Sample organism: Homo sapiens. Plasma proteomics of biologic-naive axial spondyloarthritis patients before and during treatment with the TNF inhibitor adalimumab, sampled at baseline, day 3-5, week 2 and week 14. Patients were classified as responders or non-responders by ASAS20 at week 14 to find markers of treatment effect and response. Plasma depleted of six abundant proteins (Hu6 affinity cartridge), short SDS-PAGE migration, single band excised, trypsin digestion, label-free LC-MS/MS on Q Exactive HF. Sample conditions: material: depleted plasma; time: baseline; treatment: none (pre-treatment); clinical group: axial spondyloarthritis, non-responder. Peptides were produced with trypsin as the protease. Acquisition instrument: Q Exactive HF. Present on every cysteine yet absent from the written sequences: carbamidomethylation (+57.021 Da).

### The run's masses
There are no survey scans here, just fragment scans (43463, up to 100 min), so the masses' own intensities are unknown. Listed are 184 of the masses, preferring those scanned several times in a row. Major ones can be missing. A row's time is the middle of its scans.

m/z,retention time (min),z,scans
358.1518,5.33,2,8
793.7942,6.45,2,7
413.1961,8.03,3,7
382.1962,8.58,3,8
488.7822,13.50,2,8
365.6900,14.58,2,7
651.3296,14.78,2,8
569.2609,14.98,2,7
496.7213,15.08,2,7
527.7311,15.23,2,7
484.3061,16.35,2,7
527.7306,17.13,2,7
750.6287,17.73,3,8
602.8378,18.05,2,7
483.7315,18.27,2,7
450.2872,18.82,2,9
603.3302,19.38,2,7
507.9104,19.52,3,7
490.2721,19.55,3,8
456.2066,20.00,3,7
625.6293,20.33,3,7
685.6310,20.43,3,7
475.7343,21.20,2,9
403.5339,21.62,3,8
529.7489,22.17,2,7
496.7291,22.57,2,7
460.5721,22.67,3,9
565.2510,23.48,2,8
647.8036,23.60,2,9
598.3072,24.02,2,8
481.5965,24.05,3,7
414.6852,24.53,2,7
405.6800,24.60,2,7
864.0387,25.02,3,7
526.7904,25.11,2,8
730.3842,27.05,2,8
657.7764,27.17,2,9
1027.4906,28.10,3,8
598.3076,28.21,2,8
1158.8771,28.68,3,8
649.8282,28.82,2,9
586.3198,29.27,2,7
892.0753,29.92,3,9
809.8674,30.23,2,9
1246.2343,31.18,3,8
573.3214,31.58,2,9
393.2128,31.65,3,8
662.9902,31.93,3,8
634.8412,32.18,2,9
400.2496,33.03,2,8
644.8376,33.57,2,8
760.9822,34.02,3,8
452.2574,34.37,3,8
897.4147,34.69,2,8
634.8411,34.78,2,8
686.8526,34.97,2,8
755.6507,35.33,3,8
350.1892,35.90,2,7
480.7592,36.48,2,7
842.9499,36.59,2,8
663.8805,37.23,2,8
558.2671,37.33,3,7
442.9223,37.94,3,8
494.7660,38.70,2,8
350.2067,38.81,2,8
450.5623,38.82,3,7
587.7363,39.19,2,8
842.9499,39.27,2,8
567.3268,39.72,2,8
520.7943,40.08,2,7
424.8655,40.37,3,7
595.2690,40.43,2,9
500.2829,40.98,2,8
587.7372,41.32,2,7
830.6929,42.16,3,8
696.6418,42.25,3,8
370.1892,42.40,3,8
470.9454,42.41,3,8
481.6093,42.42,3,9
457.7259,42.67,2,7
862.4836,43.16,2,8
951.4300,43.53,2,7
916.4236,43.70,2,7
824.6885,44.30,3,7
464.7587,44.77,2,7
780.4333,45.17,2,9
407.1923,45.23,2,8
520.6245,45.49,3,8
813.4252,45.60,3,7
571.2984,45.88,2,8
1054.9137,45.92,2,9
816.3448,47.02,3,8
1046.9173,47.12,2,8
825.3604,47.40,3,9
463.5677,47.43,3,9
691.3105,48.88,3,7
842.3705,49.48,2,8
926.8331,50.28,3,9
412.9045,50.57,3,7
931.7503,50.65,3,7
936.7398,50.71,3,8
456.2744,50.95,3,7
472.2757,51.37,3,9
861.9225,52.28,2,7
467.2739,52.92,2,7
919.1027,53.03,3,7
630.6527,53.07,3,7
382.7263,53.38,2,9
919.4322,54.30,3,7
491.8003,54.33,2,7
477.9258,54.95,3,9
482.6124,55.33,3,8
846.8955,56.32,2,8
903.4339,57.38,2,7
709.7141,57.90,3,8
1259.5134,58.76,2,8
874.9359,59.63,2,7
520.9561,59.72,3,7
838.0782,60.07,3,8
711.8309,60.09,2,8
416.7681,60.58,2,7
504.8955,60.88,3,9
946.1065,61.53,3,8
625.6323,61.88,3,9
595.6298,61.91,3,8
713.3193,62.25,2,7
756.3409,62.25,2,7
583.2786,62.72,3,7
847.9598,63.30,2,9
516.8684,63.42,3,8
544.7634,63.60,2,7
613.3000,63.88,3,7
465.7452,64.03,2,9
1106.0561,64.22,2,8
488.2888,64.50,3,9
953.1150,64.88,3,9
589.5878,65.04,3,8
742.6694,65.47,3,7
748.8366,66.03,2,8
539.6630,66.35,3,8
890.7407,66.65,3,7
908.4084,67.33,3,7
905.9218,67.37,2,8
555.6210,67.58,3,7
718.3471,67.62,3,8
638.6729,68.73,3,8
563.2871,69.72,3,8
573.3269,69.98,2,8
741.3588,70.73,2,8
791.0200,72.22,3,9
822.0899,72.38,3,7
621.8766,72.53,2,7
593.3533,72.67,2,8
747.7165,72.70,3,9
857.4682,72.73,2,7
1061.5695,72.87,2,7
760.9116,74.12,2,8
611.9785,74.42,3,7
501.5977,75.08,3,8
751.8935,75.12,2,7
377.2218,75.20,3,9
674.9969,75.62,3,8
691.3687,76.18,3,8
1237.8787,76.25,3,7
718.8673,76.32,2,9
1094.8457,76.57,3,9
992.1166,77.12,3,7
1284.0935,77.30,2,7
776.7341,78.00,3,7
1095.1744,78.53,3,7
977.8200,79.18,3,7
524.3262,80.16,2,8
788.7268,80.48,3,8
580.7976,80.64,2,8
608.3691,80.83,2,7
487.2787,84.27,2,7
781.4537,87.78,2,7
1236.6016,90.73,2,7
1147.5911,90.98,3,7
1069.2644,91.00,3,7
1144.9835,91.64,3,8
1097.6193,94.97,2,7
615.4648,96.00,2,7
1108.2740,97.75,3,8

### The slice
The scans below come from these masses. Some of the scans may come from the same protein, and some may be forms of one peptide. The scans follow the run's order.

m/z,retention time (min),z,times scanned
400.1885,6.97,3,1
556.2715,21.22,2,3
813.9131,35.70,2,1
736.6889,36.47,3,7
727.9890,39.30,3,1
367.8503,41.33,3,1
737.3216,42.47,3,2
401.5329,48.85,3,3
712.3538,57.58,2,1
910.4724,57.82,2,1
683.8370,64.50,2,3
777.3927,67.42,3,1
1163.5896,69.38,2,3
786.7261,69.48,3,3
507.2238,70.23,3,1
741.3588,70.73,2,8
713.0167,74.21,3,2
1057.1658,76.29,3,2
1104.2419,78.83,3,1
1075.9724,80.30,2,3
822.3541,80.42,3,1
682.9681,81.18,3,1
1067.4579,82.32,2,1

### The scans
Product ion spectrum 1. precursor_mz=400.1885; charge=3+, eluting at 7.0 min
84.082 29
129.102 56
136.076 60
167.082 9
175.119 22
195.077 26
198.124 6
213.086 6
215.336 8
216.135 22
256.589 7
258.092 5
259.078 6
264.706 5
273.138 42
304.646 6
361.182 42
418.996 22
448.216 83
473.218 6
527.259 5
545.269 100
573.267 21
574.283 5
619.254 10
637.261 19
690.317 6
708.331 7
Matched peaks: {"545.269": "y5", "448.216": "y4", "136.076": "imm Y", "273.138": "y5^2", "361.182": "y3", "84.082": "imm K-NH3", "216.135": "internal SK", "175.119": "y1", "637.261": "b5-NH3", "708.331": "y6", "198.124": "internal SK-H2O", "690.317": "y6-H2O", "259.078": "b2-NH3", "473.218": "b4-H2O", "527.259": "y5-H2O", "258.092": "b2-H2O"}
Candidate peptides:
1) QM(ox)SKYPSGER (very strong, 99%)
Source protein: Complement factor H (CFH, P08603) (or a close relative)

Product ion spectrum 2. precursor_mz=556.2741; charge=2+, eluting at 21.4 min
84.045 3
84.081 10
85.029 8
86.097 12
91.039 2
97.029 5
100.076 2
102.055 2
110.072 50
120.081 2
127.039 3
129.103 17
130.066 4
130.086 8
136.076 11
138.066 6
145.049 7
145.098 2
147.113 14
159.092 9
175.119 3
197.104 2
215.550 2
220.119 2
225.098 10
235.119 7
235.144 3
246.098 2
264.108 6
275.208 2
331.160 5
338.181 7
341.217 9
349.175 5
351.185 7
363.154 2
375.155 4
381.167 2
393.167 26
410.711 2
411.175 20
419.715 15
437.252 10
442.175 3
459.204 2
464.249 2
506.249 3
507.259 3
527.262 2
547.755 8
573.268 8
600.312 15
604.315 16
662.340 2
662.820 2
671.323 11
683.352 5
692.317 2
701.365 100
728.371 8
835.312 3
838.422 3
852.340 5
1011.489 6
Matched peaks: {"701.365": "y6", "110.072": "imm H", "393.167": "b3-H2O", "411.175": "b3", "129.103": "y1-H2O", "604.315": "y5", "419.715": "y7^2", "147.113": "y1", "86.097": "imm L/I", "84.081": "imm K-NH3", "225.098": "internal SH", "159.092": "imm W", "547.755": "prec-NH3^2", "130.086": "y1-NH3", "351.185": "y6^2", "235.119": "internal HP", "683.352": "y6-H2O", "852.340": "b7", "442.175": "internal PPSC", "838.422": "y7", "507.259": "y4", "410.711": "y7-H2O^2", "197.104": "internal SH-CO", "692.317": "b6"}
Candidate peptides:
1) WSHPPSCIK (very strong, 99%)
Source protein: Complement factor H (CFH, P08603)

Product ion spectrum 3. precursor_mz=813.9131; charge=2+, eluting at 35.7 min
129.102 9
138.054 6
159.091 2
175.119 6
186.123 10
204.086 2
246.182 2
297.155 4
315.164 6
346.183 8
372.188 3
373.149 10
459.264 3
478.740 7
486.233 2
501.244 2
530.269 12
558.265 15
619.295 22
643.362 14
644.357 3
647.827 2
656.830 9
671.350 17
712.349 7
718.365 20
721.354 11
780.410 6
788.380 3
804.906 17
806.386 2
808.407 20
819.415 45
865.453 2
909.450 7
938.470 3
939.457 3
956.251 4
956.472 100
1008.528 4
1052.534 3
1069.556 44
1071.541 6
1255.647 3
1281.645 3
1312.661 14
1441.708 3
Matched peaks: {"956.472": "y8", "819.415": "y7", "1069.556": "y9", "619.295": "y5", "718.365": "y6", "808.407": "b7", "804.906": "prec-H2O^2", "671.350": "b6", "558.265": "b5", "1312.661": "y11", "530.269": "a5", "721.354": "y12^2", "373.149": "internal EGW", "186.123": "b2", "656.830": "y11^2", "346.183": "y3", "909.450": "b8", "712.349": "y12-H2O^2", "478.740": "y8^2", "175.119": "y1", "315.164": "b3", "780.410": "a7", "297.155": "b3-H2O", "1008.528": "b9", "939.457": "y8-NH3", "1441.708": "y12", "459.264": "y4", "938.470": "y8-H2O", "1255.647": "y10", "1281.645": "b11", "372.188": "b4", "1052.534": "y9-NH3", "486.233": "internal EGWI", "159.091": "imm W", "647.827": "y11-H2O^2", "501.244": "internal KEGW"}
Candidate peptides:
1) GKEGWIHTVCINGR (very strong, 99%)
Source protein: Complement factor H (CFH, P08603)

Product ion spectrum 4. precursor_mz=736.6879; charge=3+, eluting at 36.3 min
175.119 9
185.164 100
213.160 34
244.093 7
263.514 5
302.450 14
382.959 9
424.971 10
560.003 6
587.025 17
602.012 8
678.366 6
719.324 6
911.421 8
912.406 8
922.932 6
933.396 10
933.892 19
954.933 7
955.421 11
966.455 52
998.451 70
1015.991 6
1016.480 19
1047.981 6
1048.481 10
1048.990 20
Matched peaks: {"185.164": "a2", "998.451": "y17^2", "966.455": "y17-CH4SO^2", "213.160": "b2", "1048.990": "y18^2 13C2", "1048.481": "y18^2 13C", "175.119": "y1", "911.421": "y15^2", "954.933": "y16^2", "1047.981": "y18^2", "922.932": "y16-CH4SO^2", "1015.991": "y18-CH4SO^2"}
Candidate peptides:
1) IVSSAM(ox)EPDREYHFGQAVR (very weak, 35%)
Source protein: Complement factor H (CFH, P08603), if the peptide is right

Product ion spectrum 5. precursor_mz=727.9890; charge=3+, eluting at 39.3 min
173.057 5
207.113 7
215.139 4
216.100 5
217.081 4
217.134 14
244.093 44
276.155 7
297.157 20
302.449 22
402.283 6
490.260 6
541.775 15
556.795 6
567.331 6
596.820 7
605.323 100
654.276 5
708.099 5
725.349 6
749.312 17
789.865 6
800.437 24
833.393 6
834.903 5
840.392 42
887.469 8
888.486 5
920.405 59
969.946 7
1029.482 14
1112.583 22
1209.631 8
Matched peaks: {"920.405": "y15^2", "244.093": "b3", "840.392": "y14^2", "749.312": "y6", "276.155": "y2", "969.946": "y16^2", "789.865": "y13^2", "725.349": "y12^2", "216.100": "a3", "173.057": "b2"}
Candidate peptides:
1) GDAVCTESGW(kyn)RPLPSCEEK (very weak, 35%)
Source protein: Complement factor H (CFH, P08603), if the peptide is right

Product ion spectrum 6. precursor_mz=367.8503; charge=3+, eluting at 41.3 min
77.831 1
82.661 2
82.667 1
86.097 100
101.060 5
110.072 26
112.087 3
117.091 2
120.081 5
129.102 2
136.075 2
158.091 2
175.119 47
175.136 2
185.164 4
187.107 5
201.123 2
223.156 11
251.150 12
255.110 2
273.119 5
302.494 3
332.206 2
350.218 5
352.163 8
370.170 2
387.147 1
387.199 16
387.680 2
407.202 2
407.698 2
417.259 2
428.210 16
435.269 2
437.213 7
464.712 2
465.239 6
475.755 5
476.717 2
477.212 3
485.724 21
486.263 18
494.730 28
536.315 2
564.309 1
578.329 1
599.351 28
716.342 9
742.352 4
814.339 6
Matched peaks: {"86.097": "imm L/I", "175.119": "y1", "494.730": "y8^2", "110.072": "imm H", "485.724": "y8-H2O^2", "428.210": "y7-H2O^2", "251.150": "internal HL", "223.156": "internal HL-CO", "352.163": "internal DVH", "437.213": "y7^2", "465.239": "b4", "350.218": "internal VHL", "112.087": "imm R-NH3", "387.680": "y6^2", "158.091": "y1-NH3", "201.123": "a2", "578.329": "b5"}
Candidate peptides:
1) IDVHLVPDR + a calcium ion in place of two protons (+37.947 Da) (site open) (strong, 90%)
Source protein: Complement factor H (CFH, P08603)

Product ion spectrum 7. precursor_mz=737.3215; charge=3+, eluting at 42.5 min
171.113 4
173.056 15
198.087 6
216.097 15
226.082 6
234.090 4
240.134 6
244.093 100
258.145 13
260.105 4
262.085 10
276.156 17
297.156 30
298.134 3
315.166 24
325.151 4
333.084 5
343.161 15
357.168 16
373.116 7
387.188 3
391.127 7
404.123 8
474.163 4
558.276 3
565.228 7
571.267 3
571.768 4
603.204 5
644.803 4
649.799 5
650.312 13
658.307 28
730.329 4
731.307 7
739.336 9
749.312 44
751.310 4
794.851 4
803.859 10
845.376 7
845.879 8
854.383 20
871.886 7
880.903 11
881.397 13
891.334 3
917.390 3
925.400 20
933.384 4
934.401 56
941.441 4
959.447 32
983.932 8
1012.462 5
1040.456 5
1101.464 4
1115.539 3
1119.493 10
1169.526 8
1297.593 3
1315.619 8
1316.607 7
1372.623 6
Matched peaks: {"244.093": "b3", "934.401": "y15^2", "749.312": "y6", "959.447": "y8", "658.307": "y10-H2O^2", "315.166": "a4", "854.383": "y14^2", "925.400": "y15-H2O^2", "276.156": "y2", "343.161": "b4", "216.097": "a3", "173.056": "b2", "258.145": "y2-H2O", "803.859": "y13^2", "262.085": "internal CT", "739.336": "y12^2", "983.932": "y16^2", "845.879": "y14-NH3^2", "1315.619": "y10-H2O", "1316.607": "y10-NH3", "565.228": "y4", "391.127": "internal CTE", "845.376": "y7-NH3", "373.116": "internal CTE-H2O", "731.307": "prec-H2O^3", "226.082": "b3-H2O", "1372.623": "y11-H2O", "603.204": "internal PSCEE", "260.105": "internal VC", "325.151": "b4-H2O", "474.163": "internal PSCE", "171.113": "internal AV", "234.090": "internal CT-CO", "941.441": "y8-H2O", "794.851": "y13-H2O^2", "730.329": "y12-H2O^2", "1115.539": "y9", "387.188": "y3-H2O", "558.276": "y9^2"}
Candidate peptides:
1) GDAVCTESGW(diox)RPLPSCEEK (strong, 85%)
Source protein: Complement factor H (CFH, P08603)

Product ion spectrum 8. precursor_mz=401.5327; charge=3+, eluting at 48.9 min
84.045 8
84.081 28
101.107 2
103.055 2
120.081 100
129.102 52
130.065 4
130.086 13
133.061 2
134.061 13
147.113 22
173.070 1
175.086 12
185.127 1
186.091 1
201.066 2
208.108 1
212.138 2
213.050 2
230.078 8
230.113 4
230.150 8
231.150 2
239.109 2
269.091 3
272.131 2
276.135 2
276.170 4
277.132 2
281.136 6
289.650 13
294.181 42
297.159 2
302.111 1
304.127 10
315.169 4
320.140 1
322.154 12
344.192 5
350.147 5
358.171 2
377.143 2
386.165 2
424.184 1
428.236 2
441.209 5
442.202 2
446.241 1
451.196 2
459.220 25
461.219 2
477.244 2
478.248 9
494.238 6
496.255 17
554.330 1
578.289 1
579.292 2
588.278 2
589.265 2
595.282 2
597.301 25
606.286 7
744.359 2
Matched peaks: {"120.081": "imm F", "129.102": "y1-H2O", "294.181": "y2", "84.081": "imm K-NH3", "459.220": "b4", "597.301": "y4", "147.113": "y1", "496.255": "y3", "130.086": "y1-NH3", "322.154": "internal W(ox)F-CO", "304.127": "internal TW(ox)", "230.150": "b2", "230.078": "internal ND", "606.286": "b5", "350.147": "internal W(ox)F", "441.209": "b4-H2O", "344.192": "b3", "276.170": "y2-H2O", "230.113": "b4^2", "588.278": "b5-H2O", "589.265": "b5-NH3", "451.196": "internal FTW(ox)", "579.292": "y4-H2O", "377.143": "internal NDF", "358.171": "internal KND", "276.135": "internal TW(ox)-CO", "101.107": "imm K", "212.138": "b2-H2O", "578.289": "a5"}
Candidate peptides:
1) TKNDFTW(ox)FK (strong, 90%)
Source protein: Complement factor H (CFH, P08603)

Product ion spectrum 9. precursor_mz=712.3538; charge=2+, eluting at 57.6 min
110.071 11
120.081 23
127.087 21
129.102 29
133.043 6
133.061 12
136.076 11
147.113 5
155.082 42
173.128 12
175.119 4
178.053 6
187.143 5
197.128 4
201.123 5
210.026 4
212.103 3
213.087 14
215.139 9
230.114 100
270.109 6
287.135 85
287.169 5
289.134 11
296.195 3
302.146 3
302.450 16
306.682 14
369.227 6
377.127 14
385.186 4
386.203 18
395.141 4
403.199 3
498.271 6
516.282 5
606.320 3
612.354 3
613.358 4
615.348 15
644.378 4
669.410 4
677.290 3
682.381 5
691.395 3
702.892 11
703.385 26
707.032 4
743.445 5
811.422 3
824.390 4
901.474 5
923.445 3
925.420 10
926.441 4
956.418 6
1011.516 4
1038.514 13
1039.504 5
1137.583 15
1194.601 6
Matched peaks: {"230.114": "y2", "287.135": "y3", "155.082": "internal PG", "120.081": "imm F", "127.087": "internal PG-CO", "386.203": "y4", "1137.583": "b10", "615.348": "internal PGFTIV", "377.127": "b3-H2O", "213.087": "y2-NH3", "1038.514": "b9", "133.061": "y1", "289.134": "internal CK", "925.420": "b8", "215.139": "internal TI", "133.043": "imm C(cam)", "270.109": "y3-NH3", "1194.601": "b11", "187.143": "internal TI-CO", "516.282": "internal PGFTI", "901.474": "y9", "395.141": "b3", "197.128": "internal TI-H2O", "824.390": "b7", "212.103": "y2-H2O", "403.199": "internal PGFT"}
Candidate peptides:
1) FSCKPGFTIVGPN (very strong, 99%)
Source protein: Complement factor H (CFH, P08603)

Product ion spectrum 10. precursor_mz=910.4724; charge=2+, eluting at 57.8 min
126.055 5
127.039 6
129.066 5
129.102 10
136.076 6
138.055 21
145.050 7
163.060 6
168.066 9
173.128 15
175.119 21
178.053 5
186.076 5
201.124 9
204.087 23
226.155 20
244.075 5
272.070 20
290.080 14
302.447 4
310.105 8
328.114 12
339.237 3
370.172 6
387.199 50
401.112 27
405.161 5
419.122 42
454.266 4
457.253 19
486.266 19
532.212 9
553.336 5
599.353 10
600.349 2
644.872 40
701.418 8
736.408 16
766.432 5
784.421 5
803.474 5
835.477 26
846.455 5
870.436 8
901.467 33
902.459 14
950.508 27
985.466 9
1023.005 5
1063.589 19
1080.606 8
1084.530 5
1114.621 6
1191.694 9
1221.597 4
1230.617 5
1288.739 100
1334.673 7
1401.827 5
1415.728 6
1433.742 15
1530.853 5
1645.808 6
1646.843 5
Matched peaks: {"1288.739": "y11", "387.199": "y3", "419.122": "b3", "644.872": "y11^2", "901.467": "prec-H2O^2", "401.112": "b3-H2O", "950.508": "y8", "835.477": "y7", "175.119": "y1", "272.070": "b2-H2O", "226.155": "internal PK", "1063.589": "y9", "486.266": "y4", "736.408": "y6", "1433.742": "b12", "290.080": "b2", "599.353": "y5", "1191.694": "y10", "985.466": "b8", "532.212": "b4", "701.418": "y12^2", "870.436": "b7", "1334.673": "b11", "370.172": "y3-NH3", "1415.728": "b12-H2O", "1645.808": "b14", "1530.853": "y13", "1084.530": "b9", "1401.827": "y12", "553.336": "internal PKIDV", "454.266": "internal PKID", "1221.597": "b10", "339.237": "internal LPK"}
Candidate peptides:
1) ECELPKIDVHLVPDR (very strong, 99%)
Source protein: Complement factor H (CFH, P08603)

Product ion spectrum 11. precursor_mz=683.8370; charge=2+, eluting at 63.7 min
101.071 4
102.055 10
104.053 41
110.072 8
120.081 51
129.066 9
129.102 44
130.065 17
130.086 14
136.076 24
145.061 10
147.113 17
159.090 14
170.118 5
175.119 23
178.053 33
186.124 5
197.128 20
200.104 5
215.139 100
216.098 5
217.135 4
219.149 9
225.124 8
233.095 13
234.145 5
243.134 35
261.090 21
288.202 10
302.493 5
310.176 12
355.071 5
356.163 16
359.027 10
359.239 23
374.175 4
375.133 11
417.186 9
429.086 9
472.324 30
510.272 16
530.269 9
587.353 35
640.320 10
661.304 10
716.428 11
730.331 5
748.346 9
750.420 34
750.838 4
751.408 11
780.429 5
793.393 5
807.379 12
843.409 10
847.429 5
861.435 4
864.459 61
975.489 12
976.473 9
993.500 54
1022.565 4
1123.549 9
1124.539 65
Matched peaks: {"215.139": "a2", "1124.539": "y9", "864.459": "y7", "993.500": "y8", "104.053": "imm M", "587.353": "y5", "243.134": "b2", "750.420": "y6", "472.324": "y4", "136.076": "imm Y", "175.119": "y1", "359.239": "y3", "261.090": "internal ME", "356.163": "b3-H2O", "233.095": "internal ME-CO", "975.489": "y8-H2O", "375.133": "internal MEN", "288.202": "y2", "102.055": "a1", "976.473": "y8-NH3", "225.124": "b2-H2O", "847.429": "y7-NH3", "374.175": "b3"}
Candidate peptides:
1) EIMENYN(deam)IALR (very strong, 99%)
Source protein: Complement factor H (CFH, P08603) (or a close relative)

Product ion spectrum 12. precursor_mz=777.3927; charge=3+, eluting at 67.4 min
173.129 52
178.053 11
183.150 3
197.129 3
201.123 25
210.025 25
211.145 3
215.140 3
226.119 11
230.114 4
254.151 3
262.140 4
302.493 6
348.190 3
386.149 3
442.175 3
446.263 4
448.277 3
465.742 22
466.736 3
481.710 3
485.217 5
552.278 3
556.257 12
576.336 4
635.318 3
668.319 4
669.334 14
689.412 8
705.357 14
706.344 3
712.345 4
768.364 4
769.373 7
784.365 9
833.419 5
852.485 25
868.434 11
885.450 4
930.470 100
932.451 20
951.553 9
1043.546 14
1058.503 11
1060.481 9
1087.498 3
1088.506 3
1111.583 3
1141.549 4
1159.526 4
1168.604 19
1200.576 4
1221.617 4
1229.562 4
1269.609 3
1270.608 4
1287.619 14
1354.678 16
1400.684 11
Matched peaks: {"930.470": "y8", "173.129": "a2", "201.123": "b2", "465.742": "y8^2", "705.357": "y6", "1043.546": "y9", "1287.619": "b11", "556.257": "internal PQCVA", "226.119": "internal PQ", "868.434": "b8", "1400.684": "b12", "1058.503": "b9", "769.373": "b7", "485.217": "internal PQCV", "833.419": "y7", "230.114": "internal TQ", "262.140": "y2", "1270.608": "b11-NH3", "1141.549": "b10-H2O", "446.263": "y4", "712.345": "b6", "1269.609": "b11-H2O", "211.145": "internal LP", "183.150": "internal LP-CO", "386.149": "internal PQC", "635.318": "b11-H2O^2", "215.140": "internal IT", "197.129": "internal IT-H2O"}
Candidate peptides:
1) SITCIHGVW(kyn)TQLPQCVAIDK (strong, 90%)
Source protein: Complement factor H (CFH, P08603)

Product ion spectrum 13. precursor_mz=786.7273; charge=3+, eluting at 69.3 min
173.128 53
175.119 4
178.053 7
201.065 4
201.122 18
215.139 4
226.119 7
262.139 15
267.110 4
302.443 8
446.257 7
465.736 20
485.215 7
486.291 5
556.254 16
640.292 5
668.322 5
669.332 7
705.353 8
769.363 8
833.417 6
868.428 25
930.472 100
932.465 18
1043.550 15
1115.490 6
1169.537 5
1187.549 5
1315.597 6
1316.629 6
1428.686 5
Relative to scan 12, the neutral mass is about 28.00 Da heavier. The peaks in common include scan 12's b8, y2, y4, y6, y7, y8, y8^2 and y9. Moved by the same mass: scan 12's b11 to 1315.597, b12 to 1428.686.
Matched peaks: {"930.472": "y8", "173.128": "a2", "868.428": "b8", "465.736": "y8^2", "201.122": "b2", "556.254": "internal PQCVA", "262.139": "y2", "1043.550": "y9", "705.353": "y6", "769.363": "b7", "669.332": "internal PQCVAI", "446.257": "y4", "226.119": "internal PQ", "485.215": "internal PQCV", "1315.597": "b11", "833.417": "y7", "1428.686": "b12", "1187.549": "b10", "1169.537": "b10-H2O", "215.139": "internal IT"}
Candidate peptides:
1) SITCIHGVW(diox)TQLPQCVAIDK (strong, 90%)
Source protein: Complement factor H (CFH, P08603)

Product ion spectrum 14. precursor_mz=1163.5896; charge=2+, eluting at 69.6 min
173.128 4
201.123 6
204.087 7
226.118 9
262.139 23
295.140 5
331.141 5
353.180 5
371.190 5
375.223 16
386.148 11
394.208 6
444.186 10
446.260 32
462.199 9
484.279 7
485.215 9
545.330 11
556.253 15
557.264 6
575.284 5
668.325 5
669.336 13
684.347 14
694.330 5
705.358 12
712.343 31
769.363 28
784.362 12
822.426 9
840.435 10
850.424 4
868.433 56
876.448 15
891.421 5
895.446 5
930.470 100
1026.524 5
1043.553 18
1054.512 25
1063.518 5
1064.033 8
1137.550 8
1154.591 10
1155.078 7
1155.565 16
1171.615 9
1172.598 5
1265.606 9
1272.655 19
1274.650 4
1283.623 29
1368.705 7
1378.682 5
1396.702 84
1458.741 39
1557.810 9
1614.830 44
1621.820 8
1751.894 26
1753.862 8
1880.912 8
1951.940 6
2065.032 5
Against scan 12, this peptide measures about 3.99 Da lighter. The peaks in common include scan 12's b6, b7, b8, y2, y4, y6, y8 and y9. Moved by the same mass: that scan's b9 to 1054.512, b11 to 1283.623, b12 to 1396.702.
Matched peaks: {"930.470": "y8", "1396.702": "b12", "868.433": "b8", "1614.830": "y14", "1458.741": "y12", "446.260": "y4", "712.343": "b6", "1283.623": "b11", "769.363": "b7", "1751.894": "y15", "1054.512": "b9", "262.139": "y2", "1272.655": "y11", "1043.553": "y9", "1155.565": "b10", "375.223": "y3", "556.253": "internal PQCVA", "876.448": "y15^2", "684.347": "a6", "669.336": "internal PQCVAI", "705.358": "y6", "386.148": "internal PQC", "545.330": "y5", "840.435": "a8", "1154.591": "prec-H2O^2", "444.186": "b4-H2O", "485.215": "internal PQCV", "462.199": "b4", "1265.606": "b11-H2O", "226.118": "internal PQ", "1171.615": "y10", "1557.810": "y13", "1137.550": "b10-H2O", "1621.820": "b14", "1880.912": "b16", "1368.705": "a12", "1155.078": "prec-NH3^2", "1951.940": "b17", "201.123": "b2", "1378.682": "b12-H2O", "575.284": "b5", "1063.518": "y18^2", "1026.524": "y9-NH3", "331.141": "internal CVA", "694.330": "b6-H2O", "891.421": "b15^2", "2065.032": "b18", "850.424": "b8-H2O", "173.128": "a2"}
Candidate peptides:
1) SITCIHGVWTQLPQCVAIDK (very strong, 99%)
Source protein: Complement factor H (CFH, P08603)

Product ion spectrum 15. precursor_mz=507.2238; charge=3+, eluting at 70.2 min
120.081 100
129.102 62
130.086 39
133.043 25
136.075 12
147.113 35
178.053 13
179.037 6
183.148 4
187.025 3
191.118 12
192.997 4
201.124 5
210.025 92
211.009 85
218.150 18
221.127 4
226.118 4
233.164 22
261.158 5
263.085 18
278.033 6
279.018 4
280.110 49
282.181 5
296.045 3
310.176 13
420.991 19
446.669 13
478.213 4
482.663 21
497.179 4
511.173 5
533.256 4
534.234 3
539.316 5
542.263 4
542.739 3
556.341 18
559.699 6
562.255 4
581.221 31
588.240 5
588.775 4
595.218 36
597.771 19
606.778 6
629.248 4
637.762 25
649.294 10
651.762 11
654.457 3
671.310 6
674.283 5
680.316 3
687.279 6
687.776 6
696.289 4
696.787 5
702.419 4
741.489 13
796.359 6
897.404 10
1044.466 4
Matched peaks: {"120.081": "imm F", "129.102": "y1-H2O", "280.110": "a2", "130.086": "y1-NH3", "147.113": "y1", "133.043": "a1", "597.771": "y12-H2O^2", "218.150": "y2", "556.341": "y6", "671.310": "y13-H2O^2", "606.778": "y12^2", "539.316": "y6-NH3", "201.124": "y2-NH3", "282.181": "internal PAI", "226.118": "internal GPA", "533.256": "y11-H2O^2", "542.263": "y11^2", "680.316": "y13^2"}
Candidate peptides:
1) CFEGFGIDGPAIAK with a calcium ion in place of two protons (+37.947 Da) (unlocalised) (weak, 40%)
Source protein: Complement factor H (CFH, P08603), if the peptide is right

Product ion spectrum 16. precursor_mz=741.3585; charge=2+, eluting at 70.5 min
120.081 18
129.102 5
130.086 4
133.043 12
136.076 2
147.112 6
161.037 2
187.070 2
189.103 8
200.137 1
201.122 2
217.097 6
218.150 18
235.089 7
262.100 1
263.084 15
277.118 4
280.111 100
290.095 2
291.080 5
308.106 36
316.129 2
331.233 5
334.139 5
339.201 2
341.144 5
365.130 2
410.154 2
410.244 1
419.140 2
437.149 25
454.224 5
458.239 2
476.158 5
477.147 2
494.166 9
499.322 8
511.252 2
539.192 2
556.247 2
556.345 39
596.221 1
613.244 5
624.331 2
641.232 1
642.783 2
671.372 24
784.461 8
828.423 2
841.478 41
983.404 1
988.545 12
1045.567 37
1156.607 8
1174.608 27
Matched peaks: {"280.111": "a2", "841.478": "y9", "556.345": "y6", "1045.567": "y11", "308.106": "b2", "1174.608": "y12", "437.149": "b3", "671.372": "y7", "218.150": "y2", "120.081": "imm F", "988.545": "y10", "133.043": "a1", "494.166": "b4", "499.322": "y5", "784.461": "y8", "1156.607": "y12-H2O", "147.112": "y1", "476.158": "b4-H2O", "613.244": "a5", "129.102": "y1-H2O", "341.144": "internal DGPA", "331.233": "y3", "334.139": "internal FEG", "130.086": "y1-NH3", "277.118": "internal FE", "339.201": "internal GPAI", "419.140": "b3-H2O", "201.122": "y2-NH3", "316.129": "internal FEG-H2O", "290.095": "b2-H2O", "187.070": "internal EG", "641.232": "b5"}
Candidate peptides:
1) CFEGFGIDGPAIAK (very strong, 99%)
Source protein: Complement factor H (CFH, P08603)

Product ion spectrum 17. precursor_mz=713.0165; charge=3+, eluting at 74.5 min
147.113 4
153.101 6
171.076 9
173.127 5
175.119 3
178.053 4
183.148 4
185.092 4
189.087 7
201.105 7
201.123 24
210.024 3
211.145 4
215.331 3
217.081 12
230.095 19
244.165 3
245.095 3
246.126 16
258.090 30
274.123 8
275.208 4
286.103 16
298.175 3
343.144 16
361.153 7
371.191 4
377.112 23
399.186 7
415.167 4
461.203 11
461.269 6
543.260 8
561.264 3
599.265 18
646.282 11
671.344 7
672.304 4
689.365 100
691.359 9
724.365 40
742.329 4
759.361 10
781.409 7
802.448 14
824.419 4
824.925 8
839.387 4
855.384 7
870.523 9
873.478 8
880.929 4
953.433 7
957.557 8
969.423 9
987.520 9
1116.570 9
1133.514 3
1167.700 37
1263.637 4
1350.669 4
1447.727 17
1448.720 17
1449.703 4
Matched peaks: {"689.365": "y6", "724.365": "y13^2", "201.123": "internal LS", "377.112": "b3", "1448.720": "y13 13C", "1447.727": "y13", "246.126": "internal CL-CO", "343.144": "internal CLS-H2O", "802.448": "y7", "217.081": "b2", "461.203": "internal PSFE", "646.282": "internal PSFENA", "1116.570": "y10", "987.520": "y9", "873.478": "y8", "274.123": "internal CL", "543.260": "internal PMGEK", "361.153": "internal CLS", "189.087": "a2", "461.269": "y4", "173.127": "internal LS-CO", "415.167": "internal PMGE", "185.092": "internal PS", "824.419": "y15^2", "1263.637": "y11", "147.113": "y1", "275.208": "y2", "1350.669": "y12", "672.304": "b6-H2O", "211.145": "internal LP", "183.148": "internal LP-CO", "298.175": "internal SLP"}
Candidate peptides:
1) TDCLSLPSFENAIPMGEKK (very strong, 99%)
Source protein: Complement factor H (CFH, P08603)

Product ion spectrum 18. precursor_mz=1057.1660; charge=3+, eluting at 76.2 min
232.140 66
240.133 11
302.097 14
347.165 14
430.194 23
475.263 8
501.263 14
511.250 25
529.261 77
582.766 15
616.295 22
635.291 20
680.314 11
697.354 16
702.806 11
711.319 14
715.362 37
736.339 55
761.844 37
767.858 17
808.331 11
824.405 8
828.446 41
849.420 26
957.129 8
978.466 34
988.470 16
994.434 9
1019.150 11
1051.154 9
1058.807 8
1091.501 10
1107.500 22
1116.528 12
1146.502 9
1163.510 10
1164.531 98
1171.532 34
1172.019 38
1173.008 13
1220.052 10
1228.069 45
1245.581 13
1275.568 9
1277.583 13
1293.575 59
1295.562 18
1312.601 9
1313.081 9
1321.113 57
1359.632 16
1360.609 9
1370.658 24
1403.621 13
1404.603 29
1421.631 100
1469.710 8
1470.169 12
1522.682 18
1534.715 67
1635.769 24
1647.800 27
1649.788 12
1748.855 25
Matched peaks: {"1421.631": "y12", "1164.531": "y10", "529.261": "b5", "1534.715": "y13", "232.140": "y2", "1293.575": "y11", "1321.113": "y22^2", "736.339": "y6", "1228.069": "y20^2", "828.446": "b8", "761.844": "b13^2", "715.362": "b7", "978.466": "y8", "1171.532": "y19^2", "1404.603": "y12-NH3", "1647.800": "y14", "849.420": "y7", "1748.855": "b15", "511.250": "b5-H2O", "1635.769": "b14", "1370.658": "y23^2", "430.194": "b4", "1107.500": "y9", "616.295": "b6", "635.291": "y5", "1522.682": "b13", "767.858": "y13^2", "1359.632": "b12", "697.354": "b7-H2O", "988.470": "b9", "582.766": "y10^2", "302.097": "b3", "501.263": "a5", "711.319": "y12^2", "347.165": "y3", "1277.583": "y21^2", "1245.581": "b11", "1403.621": "y12-H2O", "1116.528": "b10", "680.314": "b12^2", "702.806": "y12-NH3^2", "1091.501": "y18^2", "1312.601": "y22-NH3^2", "1275.568": "y11-H2O", "1146.502": "y10-H2O", "1051.154": "prec-H2O^3", "475.263": "y4", "824.405": "y14^2"}
Candidate peptides:
1) DGEKVSVLCQENYLIQEGEEITCKDGR (very strong, 99%)
Source protein: Complement factor H (CFH, P08603)

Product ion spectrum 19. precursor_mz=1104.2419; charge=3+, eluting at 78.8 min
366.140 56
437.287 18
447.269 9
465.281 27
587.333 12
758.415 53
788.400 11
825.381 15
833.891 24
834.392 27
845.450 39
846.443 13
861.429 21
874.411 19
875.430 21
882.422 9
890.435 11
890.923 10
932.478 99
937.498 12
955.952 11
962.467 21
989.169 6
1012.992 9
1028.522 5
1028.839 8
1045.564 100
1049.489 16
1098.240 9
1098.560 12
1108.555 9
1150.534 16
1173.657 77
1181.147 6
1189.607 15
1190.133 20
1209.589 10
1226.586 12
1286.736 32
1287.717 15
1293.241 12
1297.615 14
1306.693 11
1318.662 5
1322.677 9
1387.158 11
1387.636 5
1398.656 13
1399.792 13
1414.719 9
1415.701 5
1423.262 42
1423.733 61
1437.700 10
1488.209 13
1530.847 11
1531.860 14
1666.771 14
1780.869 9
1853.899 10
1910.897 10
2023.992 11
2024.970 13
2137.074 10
Matched peaks: nothing assigned
Candidate peptides: no reliable match

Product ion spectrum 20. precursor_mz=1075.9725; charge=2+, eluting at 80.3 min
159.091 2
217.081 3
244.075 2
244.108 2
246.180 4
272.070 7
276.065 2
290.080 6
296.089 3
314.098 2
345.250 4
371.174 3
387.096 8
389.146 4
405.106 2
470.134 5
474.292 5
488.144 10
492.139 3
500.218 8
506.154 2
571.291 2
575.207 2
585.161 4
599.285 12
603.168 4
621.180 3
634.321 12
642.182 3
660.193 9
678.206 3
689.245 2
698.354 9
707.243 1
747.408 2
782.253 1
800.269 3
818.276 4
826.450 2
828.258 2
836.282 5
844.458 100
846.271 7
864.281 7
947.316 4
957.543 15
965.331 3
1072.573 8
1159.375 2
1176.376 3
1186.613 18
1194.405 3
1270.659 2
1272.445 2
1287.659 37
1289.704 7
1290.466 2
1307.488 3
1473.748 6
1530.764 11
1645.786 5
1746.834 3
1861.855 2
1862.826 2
Matched peaks: {"844.458": "y7", "1287.659": "y11", "1186.613": "y10", "957.543": "y8", "599.285": "internal PICEV", "634.321": "y5", "1530.764": "y13", "488.144": "b4-H2O", "660.193": "b6-H2O", "698.354": "internal PICEVV", "387.096": "b3-H2O", "500.218": "internal PICE", "1072.573": "y9", "846.271": "b7-H2O", "272.070": "b2-H2O", "864.281": "b7", "1473.748": "y12", "290.080": "b2", "1645.786": "y14", "836.282": "a7", "474.292": "y4", "345.250": "y3", "246.180": "y2", "389.146": "internal CEV", "947.316": "b8-H2O", "603.168": "b5-H2O", "1307.488": "b11", "678.206": "b6", "217.081": "internal DT", "1176.376": "b10-H2O", "621.180": "b5", "965.331": "b8", "1194.405": "b10", "1746.834": "y15", "492.139": "internal CDTD", "371.174": "internal PIC", "747.408": "y6", "1861.855": "y16", "1290.466": "b11-NH3", "159.091": "imm W", "276.065": "internal CD", "405.106": "b3", "244.108": "internal GW", "506.154": "b4", "826.450": "y7-H2O"}
Candidate peptides:
1) ECDTDGWTNDIPICEVVK (very strong, 99%)
Source protein: Complement factor H (CFH, P08603)

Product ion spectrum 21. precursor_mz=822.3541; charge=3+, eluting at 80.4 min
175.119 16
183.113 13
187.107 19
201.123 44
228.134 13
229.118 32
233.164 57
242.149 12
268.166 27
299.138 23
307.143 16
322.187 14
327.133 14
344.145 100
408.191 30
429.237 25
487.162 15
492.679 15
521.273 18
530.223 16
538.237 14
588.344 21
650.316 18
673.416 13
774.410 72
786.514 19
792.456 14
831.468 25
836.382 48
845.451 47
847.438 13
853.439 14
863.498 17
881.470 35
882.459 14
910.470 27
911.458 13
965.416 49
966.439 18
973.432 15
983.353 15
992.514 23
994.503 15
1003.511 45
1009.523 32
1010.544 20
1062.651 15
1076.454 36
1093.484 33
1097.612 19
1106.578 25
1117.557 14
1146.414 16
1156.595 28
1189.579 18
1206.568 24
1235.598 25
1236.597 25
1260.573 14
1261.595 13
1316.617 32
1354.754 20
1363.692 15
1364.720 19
Matched peaks: {"965.416": "y8", "836.382": "y7", "1076.454": "y9-NH3", "1093.484": "y9", "408.191": "y3", "268.166": "b3-H2O", "1206.568": "y10", "187.107": "b2", "521.273": "y4", "650.316": "y5", "307.143": "y2", "1146.414": "b9", "983.353": "b8", "538.237": "y9-H2O^2"}
Candidate peptides:
1) VSVLCQENYLIQEGEEITCK with an iron(III) ion in place of three protons (+52.911 Da); the site is not settled (strong, 90%)
Source protein: Complement factor H (CFH, P08603)

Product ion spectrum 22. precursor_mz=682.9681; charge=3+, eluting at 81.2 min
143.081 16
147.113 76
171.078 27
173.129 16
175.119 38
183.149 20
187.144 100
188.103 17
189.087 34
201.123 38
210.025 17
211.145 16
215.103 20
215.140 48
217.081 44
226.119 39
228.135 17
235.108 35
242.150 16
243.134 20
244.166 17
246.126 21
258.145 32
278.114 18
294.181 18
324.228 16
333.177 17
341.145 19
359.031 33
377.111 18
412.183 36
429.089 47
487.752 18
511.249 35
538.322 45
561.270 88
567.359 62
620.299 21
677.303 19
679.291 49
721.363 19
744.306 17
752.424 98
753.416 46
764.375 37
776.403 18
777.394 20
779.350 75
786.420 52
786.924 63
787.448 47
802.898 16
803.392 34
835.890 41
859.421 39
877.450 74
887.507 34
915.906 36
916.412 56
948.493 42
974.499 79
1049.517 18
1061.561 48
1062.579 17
Matched peaks: {"561.270": "y5", "147.113": "y1", "779.350": "y14^2", "916.412": "y16^2 13C", "679.291": "y12^2", "217.081": "b2", "835.890": "y15^2", "859.421": "y8", "915.906": "y16^2", "189.087": "a2", "258.145": "y2-H2O", "677.303": "prec-NH3^3", "377.111": "b3", "333.177": "y3"}
Candidate peptides:
1) TDCLSLPSFENAIPMGEK and a potassium ion in place of a proton (+37.956 Da), position not fixed by the fragments (weak, 40%)
Source protein: Complement factor H (CFH, P08603), if the peptide is right

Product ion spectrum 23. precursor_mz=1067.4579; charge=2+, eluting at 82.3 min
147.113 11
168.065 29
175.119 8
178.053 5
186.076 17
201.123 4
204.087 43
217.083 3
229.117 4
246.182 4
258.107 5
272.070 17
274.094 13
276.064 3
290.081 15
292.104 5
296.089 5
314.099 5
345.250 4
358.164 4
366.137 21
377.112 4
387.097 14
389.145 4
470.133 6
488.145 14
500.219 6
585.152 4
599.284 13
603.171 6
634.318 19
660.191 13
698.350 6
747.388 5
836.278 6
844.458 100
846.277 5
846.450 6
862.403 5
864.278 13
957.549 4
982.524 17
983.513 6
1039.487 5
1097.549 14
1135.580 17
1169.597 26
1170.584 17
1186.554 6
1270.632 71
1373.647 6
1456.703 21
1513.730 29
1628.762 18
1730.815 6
Compared with scan 20, the neutral mass is about 17.03 Da lighter. Shared peaks include scan 20's b2, b7, y2, y3, y5, y7 and y8. Moved by the same mass: that scan's y10 to 1169.597, y11 to 1270.632, y12 to 1456.703, y13 to 1513.730, y14 to 1628.762.
Matched peaks: {"844.458": "y7", "1270.632": "y11", "1513.730": "y13", "1169.597": "y10", "1456.703": "y12", "634.318": "y5", "1628.762": "y14", "272.070": "b2-H2O", "290.081": "b2", "488.145": "b4-H2O", "387.097": "b3-H2O", "660.191": "b6-H2O", "599.284": "internal PICEV", "864.278": "b7", "147.113": "y1", "698.350": "internal PICEVV", "603.171": "b5-H2O", "500.219": "internal PICE", "846.277": "b7-H2O", "314.099": "internal TN(-nh3)D", "296.089": "internal TN(-nh3)D-H2O", "957.549": "y8", "246.182": "y2", "201.123": "internal DI-CO", "345.250": "y3", "377.112": "a3", "229.117": "internal DI", "276.064": "internal CD", "217.083": "internal DT"}
Candidate peptides:
1) ECDTDGWTN(-nh3)DIPICEVVK (moderate, 75%)
Source protein: Complement factor H (CFH, P08603), if the peptide is right

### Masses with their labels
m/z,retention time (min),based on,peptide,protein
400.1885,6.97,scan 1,QM(ox)SKYPSGER,CFH (or a close relative)
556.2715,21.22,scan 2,WSHPPSCIK,CFH
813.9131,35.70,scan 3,GKEGWIHTVCINGR,CFH
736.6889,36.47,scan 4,IVSSAM(ox)EPDREYHFGQAVR (only a guess),"CFH, if the peptide is right"
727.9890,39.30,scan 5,GDAVCTESGW(kyn)RPLPSCEEK (only a guess),"CFH, if the peptide is right"
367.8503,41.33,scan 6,IDVHLVPDR + a calcium ion in place of two protons (+37.947 Da) (site open),CFH
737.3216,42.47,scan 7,GDAVCTESGW(diox)RPLPSCEEK,CFH
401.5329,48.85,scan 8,TKNDFTW(ox)FK,CFH
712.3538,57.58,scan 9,FSCKPGFTIVGPN,CFH
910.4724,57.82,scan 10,ECELPKIDVHLVPDR,CFH
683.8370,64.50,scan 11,EIMENYN(deam)IALR,CFH (or a close relative)
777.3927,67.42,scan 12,SITCIHGVW(kyn)TQLPQCVAIDK,CFH
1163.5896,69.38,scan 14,SITCIHGVWTQLPQCVAIDK,CFH
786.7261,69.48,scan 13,SITCIHGVW(diox)TQLPQCVAIDK,CFH
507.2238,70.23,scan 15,CFEGFGIDGPAIAK with a calcium ion in place of two protons (+37.947 Da) (unlocalised) (only a guess),"CFH, if the peptide is right"
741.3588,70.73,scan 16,CFEGFGIDGPAIAK,CFH
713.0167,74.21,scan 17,TDCLSLPSFENAIPMGEKK,CFH
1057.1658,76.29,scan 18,DGEKVSVLCQENYLIQEGEEITCKDGR,CFH
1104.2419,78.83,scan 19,not assigned,-
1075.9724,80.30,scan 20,ECDTDGWTNDIPICEVVK,CFH
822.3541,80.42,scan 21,VSVLCQENYLIQEGEEITCK with an iron(III) ion in place of three protons (+52.911 Da) (unlocalised),CFH
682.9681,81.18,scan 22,"TDCLSLPSFENAIPMGEK, carrying a potassium ion in place of a proton (+37.956 Da) at an undetermined site (only a guess)","CFH, if the peptide is right"
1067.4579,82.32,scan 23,ECDTDGWTN(-nh3)DIPICEVVK (uncertain),"CFH, if the peptide is right"

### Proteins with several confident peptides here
- Scans 1, 2, 3, 6, 7, 8, 9, 10, 11, 12, 13, 14, 16, 17, 18, 20 and 21: 15 peptides of Complement factor H (CFH, P08603). These scans cover residues 128-145, 247-265, 519-527, 568-582, 595-607, 730-749, 783-796, 831-857, 959-972, 978-1005, 1063-1072 and 1172-1182 of its 1231 residues. 2 of the peptides could also come from a close relative. Scans 4, 5, 15, 22 and 23 may belong here too.